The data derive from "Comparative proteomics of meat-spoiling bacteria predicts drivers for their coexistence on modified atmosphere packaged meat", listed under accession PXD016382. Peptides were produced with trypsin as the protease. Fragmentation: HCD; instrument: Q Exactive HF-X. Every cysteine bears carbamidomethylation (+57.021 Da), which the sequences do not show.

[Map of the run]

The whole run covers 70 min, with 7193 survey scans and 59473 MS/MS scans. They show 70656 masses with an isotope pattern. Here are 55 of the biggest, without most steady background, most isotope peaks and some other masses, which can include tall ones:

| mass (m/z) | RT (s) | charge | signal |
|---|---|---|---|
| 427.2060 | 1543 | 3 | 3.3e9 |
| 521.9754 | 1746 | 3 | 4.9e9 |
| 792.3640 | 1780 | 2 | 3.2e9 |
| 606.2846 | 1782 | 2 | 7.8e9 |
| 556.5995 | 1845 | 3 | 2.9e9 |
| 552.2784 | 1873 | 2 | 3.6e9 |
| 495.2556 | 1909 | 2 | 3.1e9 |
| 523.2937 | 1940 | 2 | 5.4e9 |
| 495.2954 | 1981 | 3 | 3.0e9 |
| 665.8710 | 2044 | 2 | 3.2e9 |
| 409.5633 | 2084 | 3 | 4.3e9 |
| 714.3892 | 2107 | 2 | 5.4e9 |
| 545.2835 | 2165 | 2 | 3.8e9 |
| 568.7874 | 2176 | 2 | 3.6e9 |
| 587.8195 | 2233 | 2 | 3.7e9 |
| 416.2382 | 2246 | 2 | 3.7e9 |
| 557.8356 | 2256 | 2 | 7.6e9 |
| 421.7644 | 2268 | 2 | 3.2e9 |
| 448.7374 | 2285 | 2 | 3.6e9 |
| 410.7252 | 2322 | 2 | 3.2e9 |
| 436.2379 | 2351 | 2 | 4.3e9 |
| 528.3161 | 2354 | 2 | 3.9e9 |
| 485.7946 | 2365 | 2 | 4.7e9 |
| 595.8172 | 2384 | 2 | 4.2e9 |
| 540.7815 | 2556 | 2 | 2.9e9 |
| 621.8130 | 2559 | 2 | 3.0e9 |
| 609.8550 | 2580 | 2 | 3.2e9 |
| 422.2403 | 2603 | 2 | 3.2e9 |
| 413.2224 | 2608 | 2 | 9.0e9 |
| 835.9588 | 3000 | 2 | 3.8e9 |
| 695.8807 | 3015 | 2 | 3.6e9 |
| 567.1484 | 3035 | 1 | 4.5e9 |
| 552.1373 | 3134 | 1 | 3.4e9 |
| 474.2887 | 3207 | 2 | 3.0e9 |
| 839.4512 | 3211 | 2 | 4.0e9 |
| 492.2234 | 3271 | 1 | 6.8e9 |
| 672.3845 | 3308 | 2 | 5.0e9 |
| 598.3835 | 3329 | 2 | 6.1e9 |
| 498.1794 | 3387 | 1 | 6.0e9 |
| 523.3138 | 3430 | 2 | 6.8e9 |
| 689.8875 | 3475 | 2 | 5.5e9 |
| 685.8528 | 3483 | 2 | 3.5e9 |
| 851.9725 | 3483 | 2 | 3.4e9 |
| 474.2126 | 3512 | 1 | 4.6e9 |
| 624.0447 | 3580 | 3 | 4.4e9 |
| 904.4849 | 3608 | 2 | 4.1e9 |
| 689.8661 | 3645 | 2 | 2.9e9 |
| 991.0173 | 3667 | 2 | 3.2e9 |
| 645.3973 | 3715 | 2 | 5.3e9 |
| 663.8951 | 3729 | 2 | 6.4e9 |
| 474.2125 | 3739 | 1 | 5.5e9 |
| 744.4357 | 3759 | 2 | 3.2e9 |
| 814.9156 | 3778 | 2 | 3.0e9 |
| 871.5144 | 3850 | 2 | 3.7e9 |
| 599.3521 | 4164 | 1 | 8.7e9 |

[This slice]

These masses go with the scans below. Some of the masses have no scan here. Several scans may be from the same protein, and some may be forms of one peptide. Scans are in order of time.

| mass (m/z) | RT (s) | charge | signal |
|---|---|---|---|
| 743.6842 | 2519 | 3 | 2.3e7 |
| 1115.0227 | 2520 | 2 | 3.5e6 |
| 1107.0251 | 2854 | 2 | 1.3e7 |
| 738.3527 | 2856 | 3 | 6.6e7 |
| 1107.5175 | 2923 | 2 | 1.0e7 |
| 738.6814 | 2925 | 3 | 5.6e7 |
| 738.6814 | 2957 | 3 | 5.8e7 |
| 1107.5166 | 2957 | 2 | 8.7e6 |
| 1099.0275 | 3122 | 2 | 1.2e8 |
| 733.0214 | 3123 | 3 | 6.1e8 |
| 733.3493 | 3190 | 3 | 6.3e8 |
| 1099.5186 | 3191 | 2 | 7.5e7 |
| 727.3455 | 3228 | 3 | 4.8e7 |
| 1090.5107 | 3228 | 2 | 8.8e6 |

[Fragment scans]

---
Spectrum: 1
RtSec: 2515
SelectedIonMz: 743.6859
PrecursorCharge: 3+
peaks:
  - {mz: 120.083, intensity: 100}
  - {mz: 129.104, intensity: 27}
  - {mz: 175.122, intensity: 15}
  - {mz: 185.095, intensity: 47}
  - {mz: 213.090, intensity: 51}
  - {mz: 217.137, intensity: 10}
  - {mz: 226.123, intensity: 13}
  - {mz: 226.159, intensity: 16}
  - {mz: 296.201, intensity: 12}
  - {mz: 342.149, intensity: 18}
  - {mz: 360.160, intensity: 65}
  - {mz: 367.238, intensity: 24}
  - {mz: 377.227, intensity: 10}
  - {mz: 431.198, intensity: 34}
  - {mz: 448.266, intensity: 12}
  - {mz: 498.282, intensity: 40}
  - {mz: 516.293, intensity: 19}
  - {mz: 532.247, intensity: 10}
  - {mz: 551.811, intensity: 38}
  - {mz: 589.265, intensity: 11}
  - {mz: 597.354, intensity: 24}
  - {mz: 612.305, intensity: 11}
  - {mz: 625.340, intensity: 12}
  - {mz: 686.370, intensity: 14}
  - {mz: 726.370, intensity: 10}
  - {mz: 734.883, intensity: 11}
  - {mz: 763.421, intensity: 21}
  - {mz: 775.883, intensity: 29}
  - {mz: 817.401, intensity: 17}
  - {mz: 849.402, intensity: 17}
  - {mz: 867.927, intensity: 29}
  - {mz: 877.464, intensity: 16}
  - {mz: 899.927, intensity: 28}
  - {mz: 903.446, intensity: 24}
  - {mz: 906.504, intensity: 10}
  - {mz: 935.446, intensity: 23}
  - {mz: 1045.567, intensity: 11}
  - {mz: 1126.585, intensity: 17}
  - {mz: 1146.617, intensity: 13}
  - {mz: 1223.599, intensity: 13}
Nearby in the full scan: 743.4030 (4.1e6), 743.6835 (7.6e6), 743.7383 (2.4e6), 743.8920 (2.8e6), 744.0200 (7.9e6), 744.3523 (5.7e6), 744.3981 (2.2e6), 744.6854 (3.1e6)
Labelled peaks: immonium F = 120.083, y1 = 175.122, a2 = 185.095, b2 = 213.090, b3-H2O = 342.149, b3 = 360.160, b4 = 431.198, b5 = 532.247, y10²⁺ = 612.305, y5 = 625.340, y14²⁺ = 775.883, y15-CH4SO²⁺ = 817.401, y15²⁺ = 849.402, y16-CH4SO²⁺ = 867.927, y16²⁺ = 899.927, y17-CH4SO²⁺ = 903.446, y17²⁺ = 935.446, y10 = 1223.599
Call: DPFATM[+15.9949]GNGVSLNHM[+15.9949]YSVTR
Estimated probability: 90%
Protein: Arginine deiminase (arcA, A0AAW8RAT9)

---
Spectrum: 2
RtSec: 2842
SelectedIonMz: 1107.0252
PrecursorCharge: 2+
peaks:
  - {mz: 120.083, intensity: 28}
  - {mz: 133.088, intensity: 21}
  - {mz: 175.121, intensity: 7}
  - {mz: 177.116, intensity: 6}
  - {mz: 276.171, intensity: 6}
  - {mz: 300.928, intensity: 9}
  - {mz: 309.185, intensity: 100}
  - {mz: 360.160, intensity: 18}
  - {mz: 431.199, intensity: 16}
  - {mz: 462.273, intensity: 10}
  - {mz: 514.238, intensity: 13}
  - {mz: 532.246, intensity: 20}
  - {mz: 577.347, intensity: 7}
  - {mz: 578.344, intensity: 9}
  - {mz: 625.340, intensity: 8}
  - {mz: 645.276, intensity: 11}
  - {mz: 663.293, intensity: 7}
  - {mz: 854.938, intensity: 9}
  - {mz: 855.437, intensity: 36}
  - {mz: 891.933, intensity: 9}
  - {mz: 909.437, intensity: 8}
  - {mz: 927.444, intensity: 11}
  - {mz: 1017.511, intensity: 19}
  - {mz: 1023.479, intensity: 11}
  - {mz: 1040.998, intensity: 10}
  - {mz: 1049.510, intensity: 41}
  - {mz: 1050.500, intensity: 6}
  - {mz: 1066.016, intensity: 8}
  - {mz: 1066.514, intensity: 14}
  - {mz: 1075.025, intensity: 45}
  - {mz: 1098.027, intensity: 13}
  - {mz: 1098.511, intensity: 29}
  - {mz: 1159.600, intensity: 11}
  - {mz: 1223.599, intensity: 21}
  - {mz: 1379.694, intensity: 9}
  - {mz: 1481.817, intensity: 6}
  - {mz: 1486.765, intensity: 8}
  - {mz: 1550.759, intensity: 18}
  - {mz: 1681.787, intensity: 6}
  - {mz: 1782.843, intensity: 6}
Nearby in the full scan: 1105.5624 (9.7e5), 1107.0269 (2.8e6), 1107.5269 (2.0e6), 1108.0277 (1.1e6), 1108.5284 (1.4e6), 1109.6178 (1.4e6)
Against scan 1, this peptide measures about 16.00 Da lighter. Recurring here: that scan's b3, b4, b5, y1, y5 and y10. Moved by the same mass, divided by the ion's charge: that scan's y16²⁺ to 891.933, y17²⁺ to 927.444.
Labelled peaks: immonium F = 120.083, y1 = 175.121, y2 = 276.171, b3 = 360.160, b4 = 431.199, y4 = 462.273, b5-H2O = 514.238, b5 = 532.246, y5 = 625.340, b6-H2O = 645.276, b6 = 663.293, y16²⁺ = 891.933, y7 = 909.437, y17²⁺ = 927.444, y19-CH4SO²⁺ = 1017.511, y8 = 1023.479, y19-NH3²⁺ = 1040.998, y19²⁺ = 1049.510, p-CH4SO²⁺ = 1075.025, p-H2O²⁺ = 1098.027, p-NH3²⁺ = 1098.511, y10-CH4SO = 1159.600, y10 = 1223.599, y12 = 1379.694, y14-CH4SO = 1486.765, y14 = 1550.759, y15 = 1681.787, y16 = 1782.843
Call: DPFATMGNGVSLNHM[+15.9949]YSVTR
Estimated probability: 99%
Protein: Arginine deiminase (arcA, A0AAW8RAT9)

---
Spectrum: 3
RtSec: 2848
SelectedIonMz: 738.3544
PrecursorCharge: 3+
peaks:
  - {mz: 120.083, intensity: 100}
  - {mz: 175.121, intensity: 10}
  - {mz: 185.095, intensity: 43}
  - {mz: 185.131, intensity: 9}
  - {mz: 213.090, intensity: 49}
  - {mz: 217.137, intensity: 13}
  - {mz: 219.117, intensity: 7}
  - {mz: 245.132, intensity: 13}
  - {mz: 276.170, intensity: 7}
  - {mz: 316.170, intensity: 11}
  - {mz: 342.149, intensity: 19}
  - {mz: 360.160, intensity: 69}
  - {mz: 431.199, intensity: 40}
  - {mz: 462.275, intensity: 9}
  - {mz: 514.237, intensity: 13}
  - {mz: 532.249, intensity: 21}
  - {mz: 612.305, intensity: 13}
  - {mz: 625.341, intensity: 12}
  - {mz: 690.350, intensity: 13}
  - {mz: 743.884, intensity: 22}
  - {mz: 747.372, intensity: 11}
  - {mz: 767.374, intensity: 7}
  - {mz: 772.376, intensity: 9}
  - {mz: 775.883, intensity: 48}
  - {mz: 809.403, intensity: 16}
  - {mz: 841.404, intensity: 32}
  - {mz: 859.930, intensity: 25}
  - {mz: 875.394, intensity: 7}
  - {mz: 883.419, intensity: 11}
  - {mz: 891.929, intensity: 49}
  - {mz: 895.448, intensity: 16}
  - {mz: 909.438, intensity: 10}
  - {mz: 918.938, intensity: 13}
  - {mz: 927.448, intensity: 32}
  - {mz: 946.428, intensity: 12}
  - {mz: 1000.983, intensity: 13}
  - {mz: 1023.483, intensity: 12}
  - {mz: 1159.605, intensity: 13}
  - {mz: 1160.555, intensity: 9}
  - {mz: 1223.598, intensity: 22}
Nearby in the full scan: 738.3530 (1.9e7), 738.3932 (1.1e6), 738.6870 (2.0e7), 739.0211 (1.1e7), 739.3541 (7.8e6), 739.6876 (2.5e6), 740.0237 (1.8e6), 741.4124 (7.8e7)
Same neutral mass as scan 2, in a different charge state and at about the same time. Recurring here: scan 2's y2, y4, y5, y7, y8, y10, y16²⁺ and y17²⁺.
Labelled peaks: immonium F = 120.083, y1 = 175.121, a2 = 185.095, b2 = 213.090, int. PF-CO = 217.137, int. FA = 219.117, int. PF = 245.132, y2 = 276.170, int. PFA = 316.170, b3-H2O = 342.149, b3 = 360.160, b4 = 431.199, y4 = 462.275, b5-H2O = 514.237, b5 = 532.249, y10²⁺ = 612.305, y5 = 625.341, y12²⁺ = 690.350, y14-CH4SO²⁺ = 743.884, y13²⁺ = 747.372, y14-NH3²⁺ = 767.374, y6 = 772.376, y14²⁺ = 775.883, y15-CH4SO²⁺ = 809.403, y15²⁺ = 841.404, y16-CH4SO²⁺ = 859.930, y16-NH3²⁺ = 883.419, y16²⁺ = 891.929, y17-CH4SO²⁺ = 895.448, y7 = 909.438, y17-NH3²⁺ = 918.938, y17²⁺ = 927.448, y18²⁺ = 1000.983, y8 = 1023.483, y10-CH4SO = 1159.605, y10 = 1223.598
Call: DPFATMGNGVSLNHM[+15.9949]YSVTR
Estimated probability: 99%
Protein: Arginine deiminase (arcA, A0AAW8RAT9)

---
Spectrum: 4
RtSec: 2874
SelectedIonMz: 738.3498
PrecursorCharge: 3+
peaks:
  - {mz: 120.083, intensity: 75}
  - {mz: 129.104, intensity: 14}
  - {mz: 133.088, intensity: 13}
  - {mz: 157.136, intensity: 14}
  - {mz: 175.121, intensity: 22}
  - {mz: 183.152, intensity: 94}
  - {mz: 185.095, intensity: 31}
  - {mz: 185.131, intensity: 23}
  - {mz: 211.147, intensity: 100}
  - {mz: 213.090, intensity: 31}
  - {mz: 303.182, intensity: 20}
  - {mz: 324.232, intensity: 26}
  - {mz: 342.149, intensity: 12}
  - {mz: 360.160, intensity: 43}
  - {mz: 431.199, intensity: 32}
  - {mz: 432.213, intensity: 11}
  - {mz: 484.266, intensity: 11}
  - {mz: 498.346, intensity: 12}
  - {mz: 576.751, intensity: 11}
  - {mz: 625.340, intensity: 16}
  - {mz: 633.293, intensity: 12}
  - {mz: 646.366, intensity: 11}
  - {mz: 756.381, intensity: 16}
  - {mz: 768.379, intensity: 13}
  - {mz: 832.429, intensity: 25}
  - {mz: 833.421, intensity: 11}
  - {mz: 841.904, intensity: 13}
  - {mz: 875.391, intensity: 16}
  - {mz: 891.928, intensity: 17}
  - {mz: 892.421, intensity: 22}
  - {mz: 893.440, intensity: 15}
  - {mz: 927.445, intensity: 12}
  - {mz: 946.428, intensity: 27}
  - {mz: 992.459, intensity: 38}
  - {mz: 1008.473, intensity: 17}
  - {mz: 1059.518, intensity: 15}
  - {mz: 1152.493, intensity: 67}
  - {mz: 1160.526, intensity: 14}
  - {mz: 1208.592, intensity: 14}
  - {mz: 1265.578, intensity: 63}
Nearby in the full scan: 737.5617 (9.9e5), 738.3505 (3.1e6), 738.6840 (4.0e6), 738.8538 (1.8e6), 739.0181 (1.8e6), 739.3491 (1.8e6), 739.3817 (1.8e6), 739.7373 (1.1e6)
The same neutral mass as scan 2, in a different charge state. A modification may sit on another residue here, which would move the fragments between the two sites. Shared peaks include that scan's b3, b4, y1, y5, y16²⁺ and y17²⁺.
Labelled peaks: immonium F = 120.083, y1 = 175.121, a2 = 185.095, b2 = 213.090, b3-H2O = 342.149, b3 = 360.160, b4 = 431.199, y5 = 625.340, y6 = 756.381, y16²⁺ = 891.928, y7 = 893.440, y17²⁺ = 927.445
Call: DPFATM[+15.9949]GNGVSLNHMYSVTR
Estimated probability: 90%
Protein: Arginine deiminase (arcA, A0AAW8RAT9)

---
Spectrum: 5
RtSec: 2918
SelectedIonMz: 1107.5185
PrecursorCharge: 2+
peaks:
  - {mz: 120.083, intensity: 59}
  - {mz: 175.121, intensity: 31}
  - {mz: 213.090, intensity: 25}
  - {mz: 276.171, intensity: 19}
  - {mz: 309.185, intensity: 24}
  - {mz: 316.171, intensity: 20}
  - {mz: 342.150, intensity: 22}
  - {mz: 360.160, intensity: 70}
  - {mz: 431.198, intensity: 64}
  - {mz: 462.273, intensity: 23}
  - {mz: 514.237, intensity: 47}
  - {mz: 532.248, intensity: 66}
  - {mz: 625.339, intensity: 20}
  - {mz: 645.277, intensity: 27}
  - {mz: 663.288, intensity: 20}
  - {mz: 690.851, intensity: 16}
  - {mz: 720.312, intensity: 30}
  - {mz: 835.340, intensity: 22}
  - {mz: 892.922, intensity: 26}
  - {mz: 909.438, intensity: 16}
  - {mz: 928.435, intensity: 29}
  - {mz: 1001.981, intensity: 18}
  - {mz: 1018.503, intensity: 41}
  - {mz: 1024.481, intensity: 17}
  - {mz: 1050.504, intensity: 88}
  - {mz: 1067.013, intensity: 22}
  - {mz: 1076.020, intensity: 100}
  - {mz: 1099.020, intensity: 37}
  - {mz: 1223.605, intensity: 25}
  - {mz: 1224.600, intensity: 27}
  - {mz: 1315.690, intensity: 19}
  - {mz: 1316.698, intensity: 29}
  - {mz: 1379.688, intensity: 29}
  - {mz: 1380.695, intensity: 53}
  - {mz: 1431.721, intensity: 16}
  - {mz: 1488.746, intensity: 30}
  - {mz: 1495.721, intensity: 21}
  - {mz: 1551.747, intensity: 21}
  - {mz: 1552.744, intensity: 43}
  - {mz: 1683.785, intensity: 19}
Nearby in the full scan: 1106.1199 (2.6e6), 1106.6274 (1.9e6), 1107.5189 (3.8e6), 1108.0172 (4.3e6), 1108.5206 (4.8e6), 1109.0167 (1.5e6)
Compared with scan 3, this peptide measures about 0.98 Da heavier. Recurring here: that scan's b4, b5, y1, y2, y4, y5, y7 and y10.
Labelled peaks: immonium F = 120.083, y1 = 175.121, b2 = 213.090, y2 = 276.171, int. PFA = 316.171, b3-H2O = 342.150, b3 = 360.160, b4 = 431.198, y4 = 462.273, b5-H2O = 514.237, b5 = 532.248, y5 = 625.339, b6-H2O = 645.277, b6 = 663.288, b7 = 720.312, b8 = 835.340, y7 = 909.438, y10 = 1223.605, y10 iso1 = 1224.600, y12-CH4SO = 1315.690, y12-CH4SO iso1 = 1316.698, y12 = 1379.688, y14 = 1551.747
Call: DPFATMGN[+0.9840]GVSLNHM[+15.9949]YSVTR
Estimated probability: 90%
Lower-ranked matches: DPFATMGNGVSLN[+0.9840]HM[+15.9949]YSVTR, 5%
Protein: Arginine deiminase (arcA, A0AAW8RAT9)

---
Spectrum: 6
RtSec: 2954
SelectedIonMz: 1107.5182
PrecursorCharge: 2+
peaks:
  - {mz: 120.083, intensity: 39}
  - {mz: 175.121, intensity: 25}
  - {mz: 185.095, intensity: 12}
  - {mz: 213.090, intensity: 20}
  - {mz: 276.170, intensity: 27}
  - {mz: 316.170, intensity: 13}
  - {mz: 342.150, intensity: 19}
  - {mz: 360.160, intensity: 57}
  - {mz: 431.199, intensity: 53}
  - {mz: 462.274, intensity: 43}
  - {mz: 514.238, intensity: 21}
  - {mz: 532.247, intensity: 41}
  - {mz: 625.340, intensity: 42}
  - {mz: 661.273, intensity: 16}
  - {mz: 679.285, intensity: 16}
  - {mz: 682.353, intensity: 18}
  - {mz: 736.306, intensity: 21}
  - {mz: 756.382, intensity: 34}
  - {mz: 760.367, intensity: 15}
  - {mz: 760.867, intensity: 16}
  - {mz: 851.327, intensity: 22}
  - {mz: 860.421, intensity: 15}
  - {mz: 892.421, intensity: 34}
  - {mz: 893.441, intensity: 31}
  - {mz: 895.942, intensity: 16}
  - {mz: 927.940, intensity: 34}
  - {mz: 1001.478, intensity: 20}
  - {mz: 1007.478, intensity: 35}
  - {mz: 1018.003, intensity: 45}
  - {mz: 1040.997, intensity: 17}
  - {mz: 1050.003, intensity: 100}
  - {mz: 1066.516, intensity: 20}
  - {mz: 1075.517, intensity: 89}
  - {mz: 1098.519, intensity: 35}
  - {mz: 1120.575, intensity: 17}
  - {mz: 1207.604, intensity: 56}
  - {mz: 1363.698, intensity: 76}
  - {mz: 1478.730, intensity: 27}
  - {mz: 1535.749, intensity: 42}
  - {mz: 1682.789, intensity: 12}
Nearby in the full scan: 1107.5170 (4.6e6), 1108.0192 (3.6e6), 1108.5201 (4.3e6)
The same precursor as scan 5. A modification may sit on another residue here, which would move the fragments between the two sites. The peaks in common include that scan's b2, b3, b4, b5, y1, y2, y4 and y5.
Labelled peaks: immonium F = 120.083, y1 = 175.121, a2 = 185.095, b2 = 213.090, y2 = 276.170, int. PFA = 316.170, b3-H2O = 342.150, b3 = 360.160, b4 = 431.199, y4 = 462.274, b5-H2O = 514.238, b5 = 532.247, y5 = 625.340, b6-H2O = 661.273, b6 = 679.285, y12²⁺ = 682.353, b7 = 736.306, y6 = 756.382, y16-CH4SO²⁺ = 860.421, y16²⁺ = 892.421, y7 = 893.441, y17-CH4SO²⁺ = 895.942, y17²⁺ = 927.940, y18²⁺ = 1001.478, y8 = 1007.478, y19-CH4SO²⁺ = 1018.003, y19-H2O²⁺ = 1040.997, y19²⁺ = 1050.003, p-CH4SO²⁺ = 1075.517, p-H2O²⁺ = 1098.519, y9 = 1120.575, y10 = 1207.604, y12 = 1363.698, y13 = 1478.730, y14 = 1535.749, y15 = 1682.789
Call: DPFATM[+15.9949]GN[+0.9840]GVSLNHMYSVTR
Estimated probability: 99%
Protein: Arginine deiminase (arcA, A0AAW8RAT9)

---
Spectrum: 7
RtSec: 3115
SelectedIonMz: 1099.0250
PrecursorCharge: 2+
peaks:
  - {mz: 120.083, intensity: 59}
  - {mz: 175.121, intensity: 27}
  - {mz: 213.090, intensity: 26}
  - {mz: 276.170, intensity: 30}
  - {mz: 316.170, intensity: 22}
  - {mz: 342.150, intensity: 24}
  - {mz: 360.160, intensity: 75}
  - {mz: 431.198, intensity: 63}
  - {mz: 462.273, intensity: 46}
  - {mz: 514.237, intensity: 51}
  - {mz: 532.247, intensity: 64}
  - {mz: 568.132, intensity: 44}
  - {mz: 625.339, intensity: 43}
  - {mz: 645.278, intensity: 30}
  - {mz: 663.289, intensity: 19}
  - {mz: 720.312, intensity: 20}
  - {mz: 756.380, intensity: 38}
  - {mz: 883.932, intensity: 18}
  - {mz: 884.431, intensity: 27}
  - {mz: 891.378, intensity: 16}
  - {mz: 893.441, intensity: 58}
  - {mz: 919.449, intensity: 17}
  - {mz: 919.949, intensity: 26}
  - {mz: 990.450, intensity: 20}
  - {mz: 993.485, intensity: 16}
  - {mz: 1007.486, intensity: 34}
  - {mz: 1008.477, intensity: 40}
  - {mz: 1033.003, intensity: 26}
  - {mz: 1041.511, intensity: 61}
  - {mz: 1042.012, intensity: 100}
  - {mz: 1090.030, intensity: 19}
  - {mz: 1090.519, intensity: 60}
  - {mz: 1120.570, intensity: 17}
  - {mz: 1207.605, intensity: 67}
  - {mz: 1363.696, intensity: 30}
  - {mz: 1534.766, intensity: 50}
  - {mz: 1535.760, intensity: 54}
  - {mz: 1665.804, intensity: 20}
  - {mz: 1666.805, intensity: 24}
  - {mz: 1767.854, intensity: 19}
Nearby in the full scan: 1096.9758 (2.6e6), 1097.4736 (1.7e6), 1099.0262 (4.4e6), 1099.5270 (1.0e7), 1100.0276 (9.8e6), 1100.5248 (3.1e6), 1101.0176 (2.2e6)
Compared with scan 4, the neutral mass is about 15.99 Da lighter. Recurring here: that scan's b2, b3, b4, y1, y5, y6 and y7. Moved by the same mass, divided by the ion's charge: that scan's y16²⁺ to 883.932, y17²⁺ to 919.449.
Labelled peaks: immonium F = 120.083, y1 = 175.121, b2 = 213.090, y2 = 276.170, int. PFA = 316.170, b3-H2O = 342.150, b3 = 360.160, b4 = 431.198, y4 = 462.273, b5-H2O = 514.237, b5 = 532.247, y5 = 625.339, b6-H2O = 645.278, b6 = 663.289, b7 = 720.312, y6 = 756.380, y16²⁺ = 883.932, y16²⁺ iso1 = 884.431, b9 = 891.378, y7 = 893.441, y17²⁺ = 919.449, y17²⁺ iso1 = 919.949, b10 = 990.450, y8 = 1007.486, y19-NH3²⁺ = 1033.003, y19²⁺ = 1041.511, y19²⁺ iso1 = 1042.012, p-H2O²⁺ = 1090.030, p-NH3²⁺ = 1090.519, y9 = 1120.570, y10 = 1207.605, y12 = 1363.696, y14 = 1534.766, y14 iso1 = 1535.760, y15 = 1665.804, y15 iso1 = 1666.805
Call: DPFATMGNGVSLNHMYSVTR
Estimated probability: 99%
Protein: Arginine deiminase (arcA, A0AAW8RAT9)

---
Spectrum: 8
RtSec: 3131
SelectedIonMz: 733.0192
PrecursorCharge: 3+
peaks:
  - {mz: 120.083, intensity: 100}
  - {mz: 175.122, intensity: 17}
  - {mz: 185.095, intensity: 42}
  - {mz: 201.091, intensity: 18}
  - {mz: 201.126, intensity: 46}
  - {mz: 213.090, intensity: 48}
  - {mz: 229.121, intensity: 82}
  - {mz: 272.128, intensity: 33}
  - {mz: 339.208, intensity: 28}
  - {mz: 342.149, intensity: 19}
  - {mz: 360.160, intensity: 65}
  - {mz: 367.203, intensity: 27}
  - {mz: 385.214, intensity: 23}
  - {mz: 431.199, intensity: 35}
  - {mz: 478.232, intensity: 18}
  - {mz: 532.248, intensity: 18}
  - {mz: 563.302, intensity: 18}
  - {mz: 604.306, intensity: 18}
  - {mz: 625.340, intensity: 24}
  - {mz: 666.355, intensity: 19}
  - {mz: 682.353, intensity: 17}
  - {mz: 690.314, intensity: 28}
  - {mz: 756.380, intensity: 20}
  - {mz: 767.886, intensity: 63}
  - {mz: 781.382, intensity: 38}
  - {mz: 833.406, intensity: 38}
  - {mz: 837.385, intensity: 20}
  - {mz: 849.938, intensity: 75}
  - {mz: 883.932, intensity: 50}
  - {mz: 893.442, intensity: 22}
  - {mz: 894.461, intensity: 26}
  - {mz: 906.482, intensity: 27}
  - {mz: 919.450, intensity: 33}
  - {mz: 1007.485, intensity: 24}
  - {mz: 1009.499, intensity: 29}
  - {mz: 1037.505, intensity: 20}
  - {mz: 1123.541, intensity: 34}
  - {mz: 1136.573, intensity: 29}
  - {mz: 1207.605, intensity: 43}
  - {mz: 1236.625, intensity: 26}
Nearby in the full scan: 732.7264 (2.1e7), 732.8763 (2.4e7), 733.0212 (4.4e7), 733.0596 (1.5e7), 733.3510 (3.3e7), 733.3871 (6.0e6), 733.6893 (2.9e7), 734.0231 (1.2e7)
Same neutral mass as scan 7, at another charge and at about the same time. Recurring here: that scan's y1, y5, y6, y7, y8, y10, y16²⁺ and y17²⁺.
Labelled peaks: immonium F = 120.083, y1 = 175.122, a2 = 185.095, int. SL = 201.126, b2 = 213.090, b3-H2O = 342.149, b3 = 360.160, b4 = 431.199, b5 = 532.248, y10²⁺ = 604.306, y5 = 625.340, y12²⁺ = 682.353, y6 = 756.380, y14²⁺ = 767.886, y15²⁺ = 833.406, y16²⁺ = 883.932, y7 = 893.442, y17²⁺ = 919.450, y8 = 1007.485, y10 = 1207.605
Call: DPFATMGNGVSLNHMYSVTR
Estimated probability: 99%
Protein: Arginine deiminase (arcA, A0AAW8RAT9)

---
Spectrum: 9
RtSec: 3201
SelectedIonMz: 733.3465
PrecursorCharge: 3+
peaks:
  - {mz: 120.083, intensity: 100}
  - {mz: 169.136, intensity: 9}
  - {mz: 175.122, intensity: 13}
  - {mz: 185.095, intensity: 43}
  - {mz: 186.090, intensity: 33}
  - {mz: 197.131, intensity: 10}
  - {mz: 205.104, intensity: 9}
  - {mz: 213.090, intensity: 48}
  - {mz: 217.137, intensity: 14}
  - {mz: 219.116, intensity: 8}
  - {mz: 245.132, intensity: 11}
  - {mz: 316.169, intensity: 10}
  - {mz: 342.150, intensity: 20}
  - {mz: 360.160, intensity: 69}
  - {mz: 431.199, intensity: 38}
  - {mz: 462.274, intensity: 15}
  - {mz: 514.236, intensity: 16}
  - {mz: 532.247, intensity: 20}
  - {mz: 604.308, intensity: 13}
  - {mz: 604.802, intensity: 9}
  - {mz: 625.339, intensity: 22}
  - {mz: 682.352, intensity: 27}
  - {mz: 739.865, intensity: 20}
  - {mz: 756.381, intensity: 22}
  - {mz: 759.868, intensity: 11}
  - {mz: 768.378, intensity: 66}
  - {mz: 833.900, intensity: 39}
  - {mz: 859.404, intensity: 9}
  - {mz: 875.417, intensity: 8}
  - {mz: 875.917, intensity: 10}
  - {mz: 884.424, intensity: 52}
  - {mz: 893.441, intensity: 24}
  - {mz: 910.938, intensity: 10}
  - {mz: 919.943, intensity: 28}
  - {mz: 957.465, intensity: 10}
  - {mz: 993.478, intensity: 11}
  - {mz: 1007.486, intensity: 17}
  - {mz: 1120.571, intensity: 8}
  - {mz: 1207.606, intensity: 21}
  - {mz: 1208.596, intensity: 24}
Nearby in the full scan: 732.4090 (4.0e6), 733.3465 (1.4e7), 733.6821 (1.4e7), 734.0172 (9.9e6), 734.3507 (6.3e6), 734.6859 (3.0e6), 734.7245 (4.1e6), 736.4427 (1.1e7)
Compared with scan 8, this peptide measures about 0.98 Da heavier. Recurring here: scan 8's y1, y5, y6, y7, y8, y10, y10²⁺ and y12²⁺. Moved by the same mass, divided by the ion's charge: scan 8's y14²⁺ to 768.378, y15²⁺ to 833.900, y16²⁺ to 884.424, y17²⁺ to 919.943.
Labelled peaks: immonium F = 120.083, y1 = 175.122, a2 = 185.095, b2 = 213.090, int. PF-CO = 217.137, int. FA = 219.116, int. PF = 245.132, int. PFA = 316.169, b3-H2O = 342.150, b3 = 360.160, b4 = 431.199, y4 = 462.274, b5-H2O = 514.236, b5 = 532.247, y10²⁺ = 604.308, y5 = 625.339, y12²⁺ = 682.352, y13²⁺ = 739.865, y6 = 756.381, y14-NH3²⁺ = 759.868, y14²⁺ = 768.378, y15²⁺ = 833.900, y16-NH3²⁺ = 875.917, y16²⁺ = 884.424, y7 = 893.441, y17-H2O²⁺ = 910.938, y17²⁺ = 919.943, y18²⁺ = 993.478, y8 = 1007.486, y9 = 1120.571, y10 = 1207.606
Call: DPFATMGN[+0.9840]GVSLNHMYSVTR
Estimated probability: 99%
Protein: Arginine deiminase (arcA, A0AAW8RAT9)

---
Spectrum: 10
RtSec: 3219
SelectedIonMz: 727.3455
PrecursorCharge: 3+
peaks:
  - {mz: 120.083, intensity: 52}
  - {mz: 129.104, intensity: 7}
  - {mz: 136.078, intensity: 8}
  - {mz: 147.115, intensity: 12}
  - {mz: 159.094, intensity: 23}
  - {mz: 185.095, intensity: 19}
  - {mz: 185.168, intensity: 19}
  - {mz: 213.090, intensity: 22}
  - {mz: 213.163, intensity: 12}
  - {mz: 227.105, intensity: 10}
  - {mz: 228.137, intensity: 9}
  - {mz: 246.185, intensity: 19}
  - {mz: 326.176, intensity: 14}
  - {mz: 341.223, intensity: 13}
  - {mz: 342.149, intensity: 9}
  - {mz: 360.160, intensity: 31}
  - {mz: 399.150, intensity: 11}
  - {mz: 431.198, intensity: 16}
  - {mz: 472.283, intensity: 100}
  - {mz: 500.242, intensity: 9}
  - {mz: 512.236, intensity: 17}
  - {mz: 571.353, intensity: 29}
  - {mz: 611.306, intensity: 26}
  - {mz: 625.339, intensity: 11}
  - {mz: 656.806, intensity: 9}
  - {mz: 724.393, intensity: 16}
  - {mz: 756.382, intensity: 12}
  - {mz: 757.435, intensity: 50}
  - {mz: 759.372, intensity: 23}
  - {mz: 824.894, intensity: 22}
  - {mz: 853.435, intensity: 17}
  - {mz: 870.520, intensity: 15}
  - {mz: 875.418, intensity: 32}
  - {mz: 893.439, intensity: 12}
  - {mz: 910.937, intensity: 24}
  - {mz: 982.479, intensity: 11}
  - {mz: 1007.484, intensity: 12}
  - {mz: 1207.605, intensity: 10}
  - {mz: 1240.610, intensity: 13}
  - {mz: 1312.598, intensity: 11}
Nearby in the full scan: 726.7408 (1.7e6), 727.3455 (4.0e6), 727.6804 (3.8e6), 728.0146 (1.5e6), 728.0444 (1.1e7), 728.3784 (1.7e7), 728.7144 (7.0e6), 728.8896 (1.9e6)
Against scan 7, the neutral mass is about 17.02 Da lighter. Shared peaks include that scan's b2, b3, b4, y5, y6, y7, y8 and y10. Moved by the same mass, divided by the ion's charge: that scan's y16²⁺ to 875.418, y17²⁺ to 910.937.
Labelled peaks: immonium F = 120.083, immonium Y = 136.078, a2 = 185.095, b2 = 213.090, b3-H2O = 342.149, b3 = 360.160, b4 = 431.198, y5 = 625.339, y6 = 756.382, y14²⁺ = 759.372, y15²⁺ = 824.894, y16²⁺ = 875.418, y7 = 893.439, y17²⁺ = 910.937, y8 = 1007.484, y10 = 1207.605
Call: DPFATMGN[-17.0265]GVSLNHMYSVTR
Estimated probability: 70%
Lower-ranked matches: anything else, 30%
Protein: Arginine deiminase (arcA, A0AAW8RAT9), if the peptide is right

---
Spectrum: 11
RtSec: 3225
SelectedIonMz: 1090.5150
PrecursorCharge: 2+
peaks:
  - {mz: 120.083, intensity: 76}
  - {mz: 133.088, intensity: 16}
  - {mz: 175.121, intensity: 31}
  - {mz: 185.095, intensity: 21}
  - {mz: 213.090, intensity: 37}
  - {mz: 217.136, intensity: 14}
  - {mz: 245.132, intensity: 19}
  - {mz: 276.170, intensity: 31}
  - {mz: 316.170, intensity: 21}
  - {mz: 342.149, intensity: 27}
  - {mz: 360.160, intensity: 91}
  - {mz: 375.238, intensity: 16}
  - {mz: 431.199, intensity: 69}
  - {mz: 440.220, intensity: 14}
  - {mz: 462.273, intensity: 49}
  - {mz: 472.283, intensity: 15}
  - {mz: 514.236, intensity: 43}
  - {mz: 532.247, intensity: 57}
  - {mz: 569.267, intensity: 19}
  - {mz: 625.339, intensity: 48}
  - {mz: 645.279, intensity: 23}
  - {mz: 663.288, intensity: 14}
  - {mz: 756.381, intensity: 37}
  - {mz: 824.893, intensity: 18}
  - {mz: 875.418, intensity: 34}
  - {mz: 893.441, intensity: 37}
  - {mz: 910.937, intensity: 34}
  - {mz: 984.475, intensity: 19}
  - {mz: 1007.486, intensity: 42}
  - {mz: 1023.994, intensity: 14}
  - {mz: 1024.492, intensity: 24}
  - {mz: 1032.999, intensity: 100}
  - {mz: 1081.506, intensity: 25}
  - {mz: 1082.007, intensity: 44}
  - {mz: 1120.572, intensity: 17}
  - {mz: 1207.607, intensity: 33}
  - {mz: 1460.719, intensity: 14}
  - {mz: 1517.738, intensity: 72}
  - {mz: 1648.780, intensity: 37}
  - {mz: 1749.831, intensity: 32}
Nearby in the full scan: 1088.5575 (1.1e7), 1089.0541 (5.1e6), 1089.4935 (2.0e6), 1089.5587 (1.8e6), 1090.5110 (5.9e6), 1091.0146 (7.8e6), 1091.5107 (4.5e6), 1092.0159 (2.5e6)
Against scan 7, the neutral mass is about 17.02 Da lighter. Recurring here: scan 7's y2, y4, y5, y6, y7, y8, y9 and y10. Shifted by that mass, divided by the ion's charge: that scan's y14 to 1517.738, y15 to 1648.780, y16²⁺ to 875.418, y17²⁺ to 910.937, y19²⁺ to 1032.999.
Labelled peaks: immonium F = 120.083, y1 = 175.121, a2 = 185.095, b2 = 213.090, int. PF-CO = 217.136, int. PF = 245.132, y2 = 276.170, int. PFA = 316.170, b3-H2O = 342.149, b3 = 360.160, y3 = 375.238, b4 = 431.199, y4 = 462.273, b5-H2O = 514.236, b5 = 532.247, y5 = 625.339, b6-H2O = 645.279, b6 = 663.288, y6 = 756.381, y15²⁺ = 824.893, y16²⁺ = 875.418, y7 = 893.441, y17²⁺ = 910.937, y18²⁺ = 984.475, y8 = 1007.486, y19-H2O²⁺ = 1023.994, y19-NH3²⁺ = 1024.492, y19²⁺ = 1032.999, p-H2O²⁺ = 1081.506, p-NH3²⁺ = 1082.007, y9 = 1120.572, y10 = 1207.607, y13 = 1460.719, y14 = 1517.738, y15 = 1648.780, y16 = 1749.831
Call: DPFATMGN[-17.0265]GVSLNHMYSVTR
Estimated probability: 70%
Lower-ranked matches: anything else, 30%
Protein: Arginine deiminase (arcA, A0AAW8RAT9), if the peptide is right

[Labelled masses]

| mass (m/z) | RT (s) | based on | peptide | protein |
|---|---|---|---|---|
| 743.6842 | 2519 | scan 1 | DPFATM[+15.9949]GNGVSLNHM[+15.9949]YSVTR | arcA |
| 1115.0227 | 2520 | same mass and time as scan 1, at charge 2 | DPFATM[+15.9949]GNGVSLNHM[+15.9949]YSVTR | arcA |
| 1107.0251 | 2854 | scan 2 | DPFATMGNGVSLNHM[+15.9949]YSVTR | arcA |
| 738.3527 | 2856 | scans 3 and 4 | DPFATMGNGVSLNHM[+15.9949]YSVTR | arcA |
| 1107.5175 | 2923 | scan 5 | DPFATMGN[+0.9840]GVSLNHM[+15.9949]YSVTR (site uncertain) | arcA |
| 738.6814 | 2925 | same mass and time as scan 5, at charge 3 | DPFATMGN[+0.9840]GVSLNHM[+15.9949]YSVTR (site uncertain) | arcA |
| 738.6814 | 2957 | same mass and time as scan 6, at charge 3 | DPFATM[+15.9949]GN[+0.9840]GVSLNHMYSVTR | arcA |
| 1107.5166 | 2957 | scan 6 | DPFATM[+15.9949]GN[+0.9840]GVSLNHMYSVTR | arcA |
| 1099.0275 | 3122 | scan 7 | DPFATMGNGVSLNHMYSVTR | arcA |
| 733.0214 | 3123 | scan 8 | DPFATMGNGVSLNHMYSVTR | arcA |
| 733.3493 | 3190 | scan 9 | DPFATMGN[+0.9840]GVSLNHMYSVTR | arcA |
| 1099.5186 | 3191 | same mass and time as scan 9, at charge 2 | DPFATMGN[+0.9840]GVSLNHMYSVTR | arcA |
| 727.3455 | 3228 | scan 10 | DPFATMGN[-17.0265]GVSLNHMYSVTR (uncertain) | arcA, if the peptide is right |
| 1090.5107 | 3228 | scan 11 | DPFATMGN[-17.0265]GVSLNHMYSVTR (uncertain) | arcA, if the peptide is right |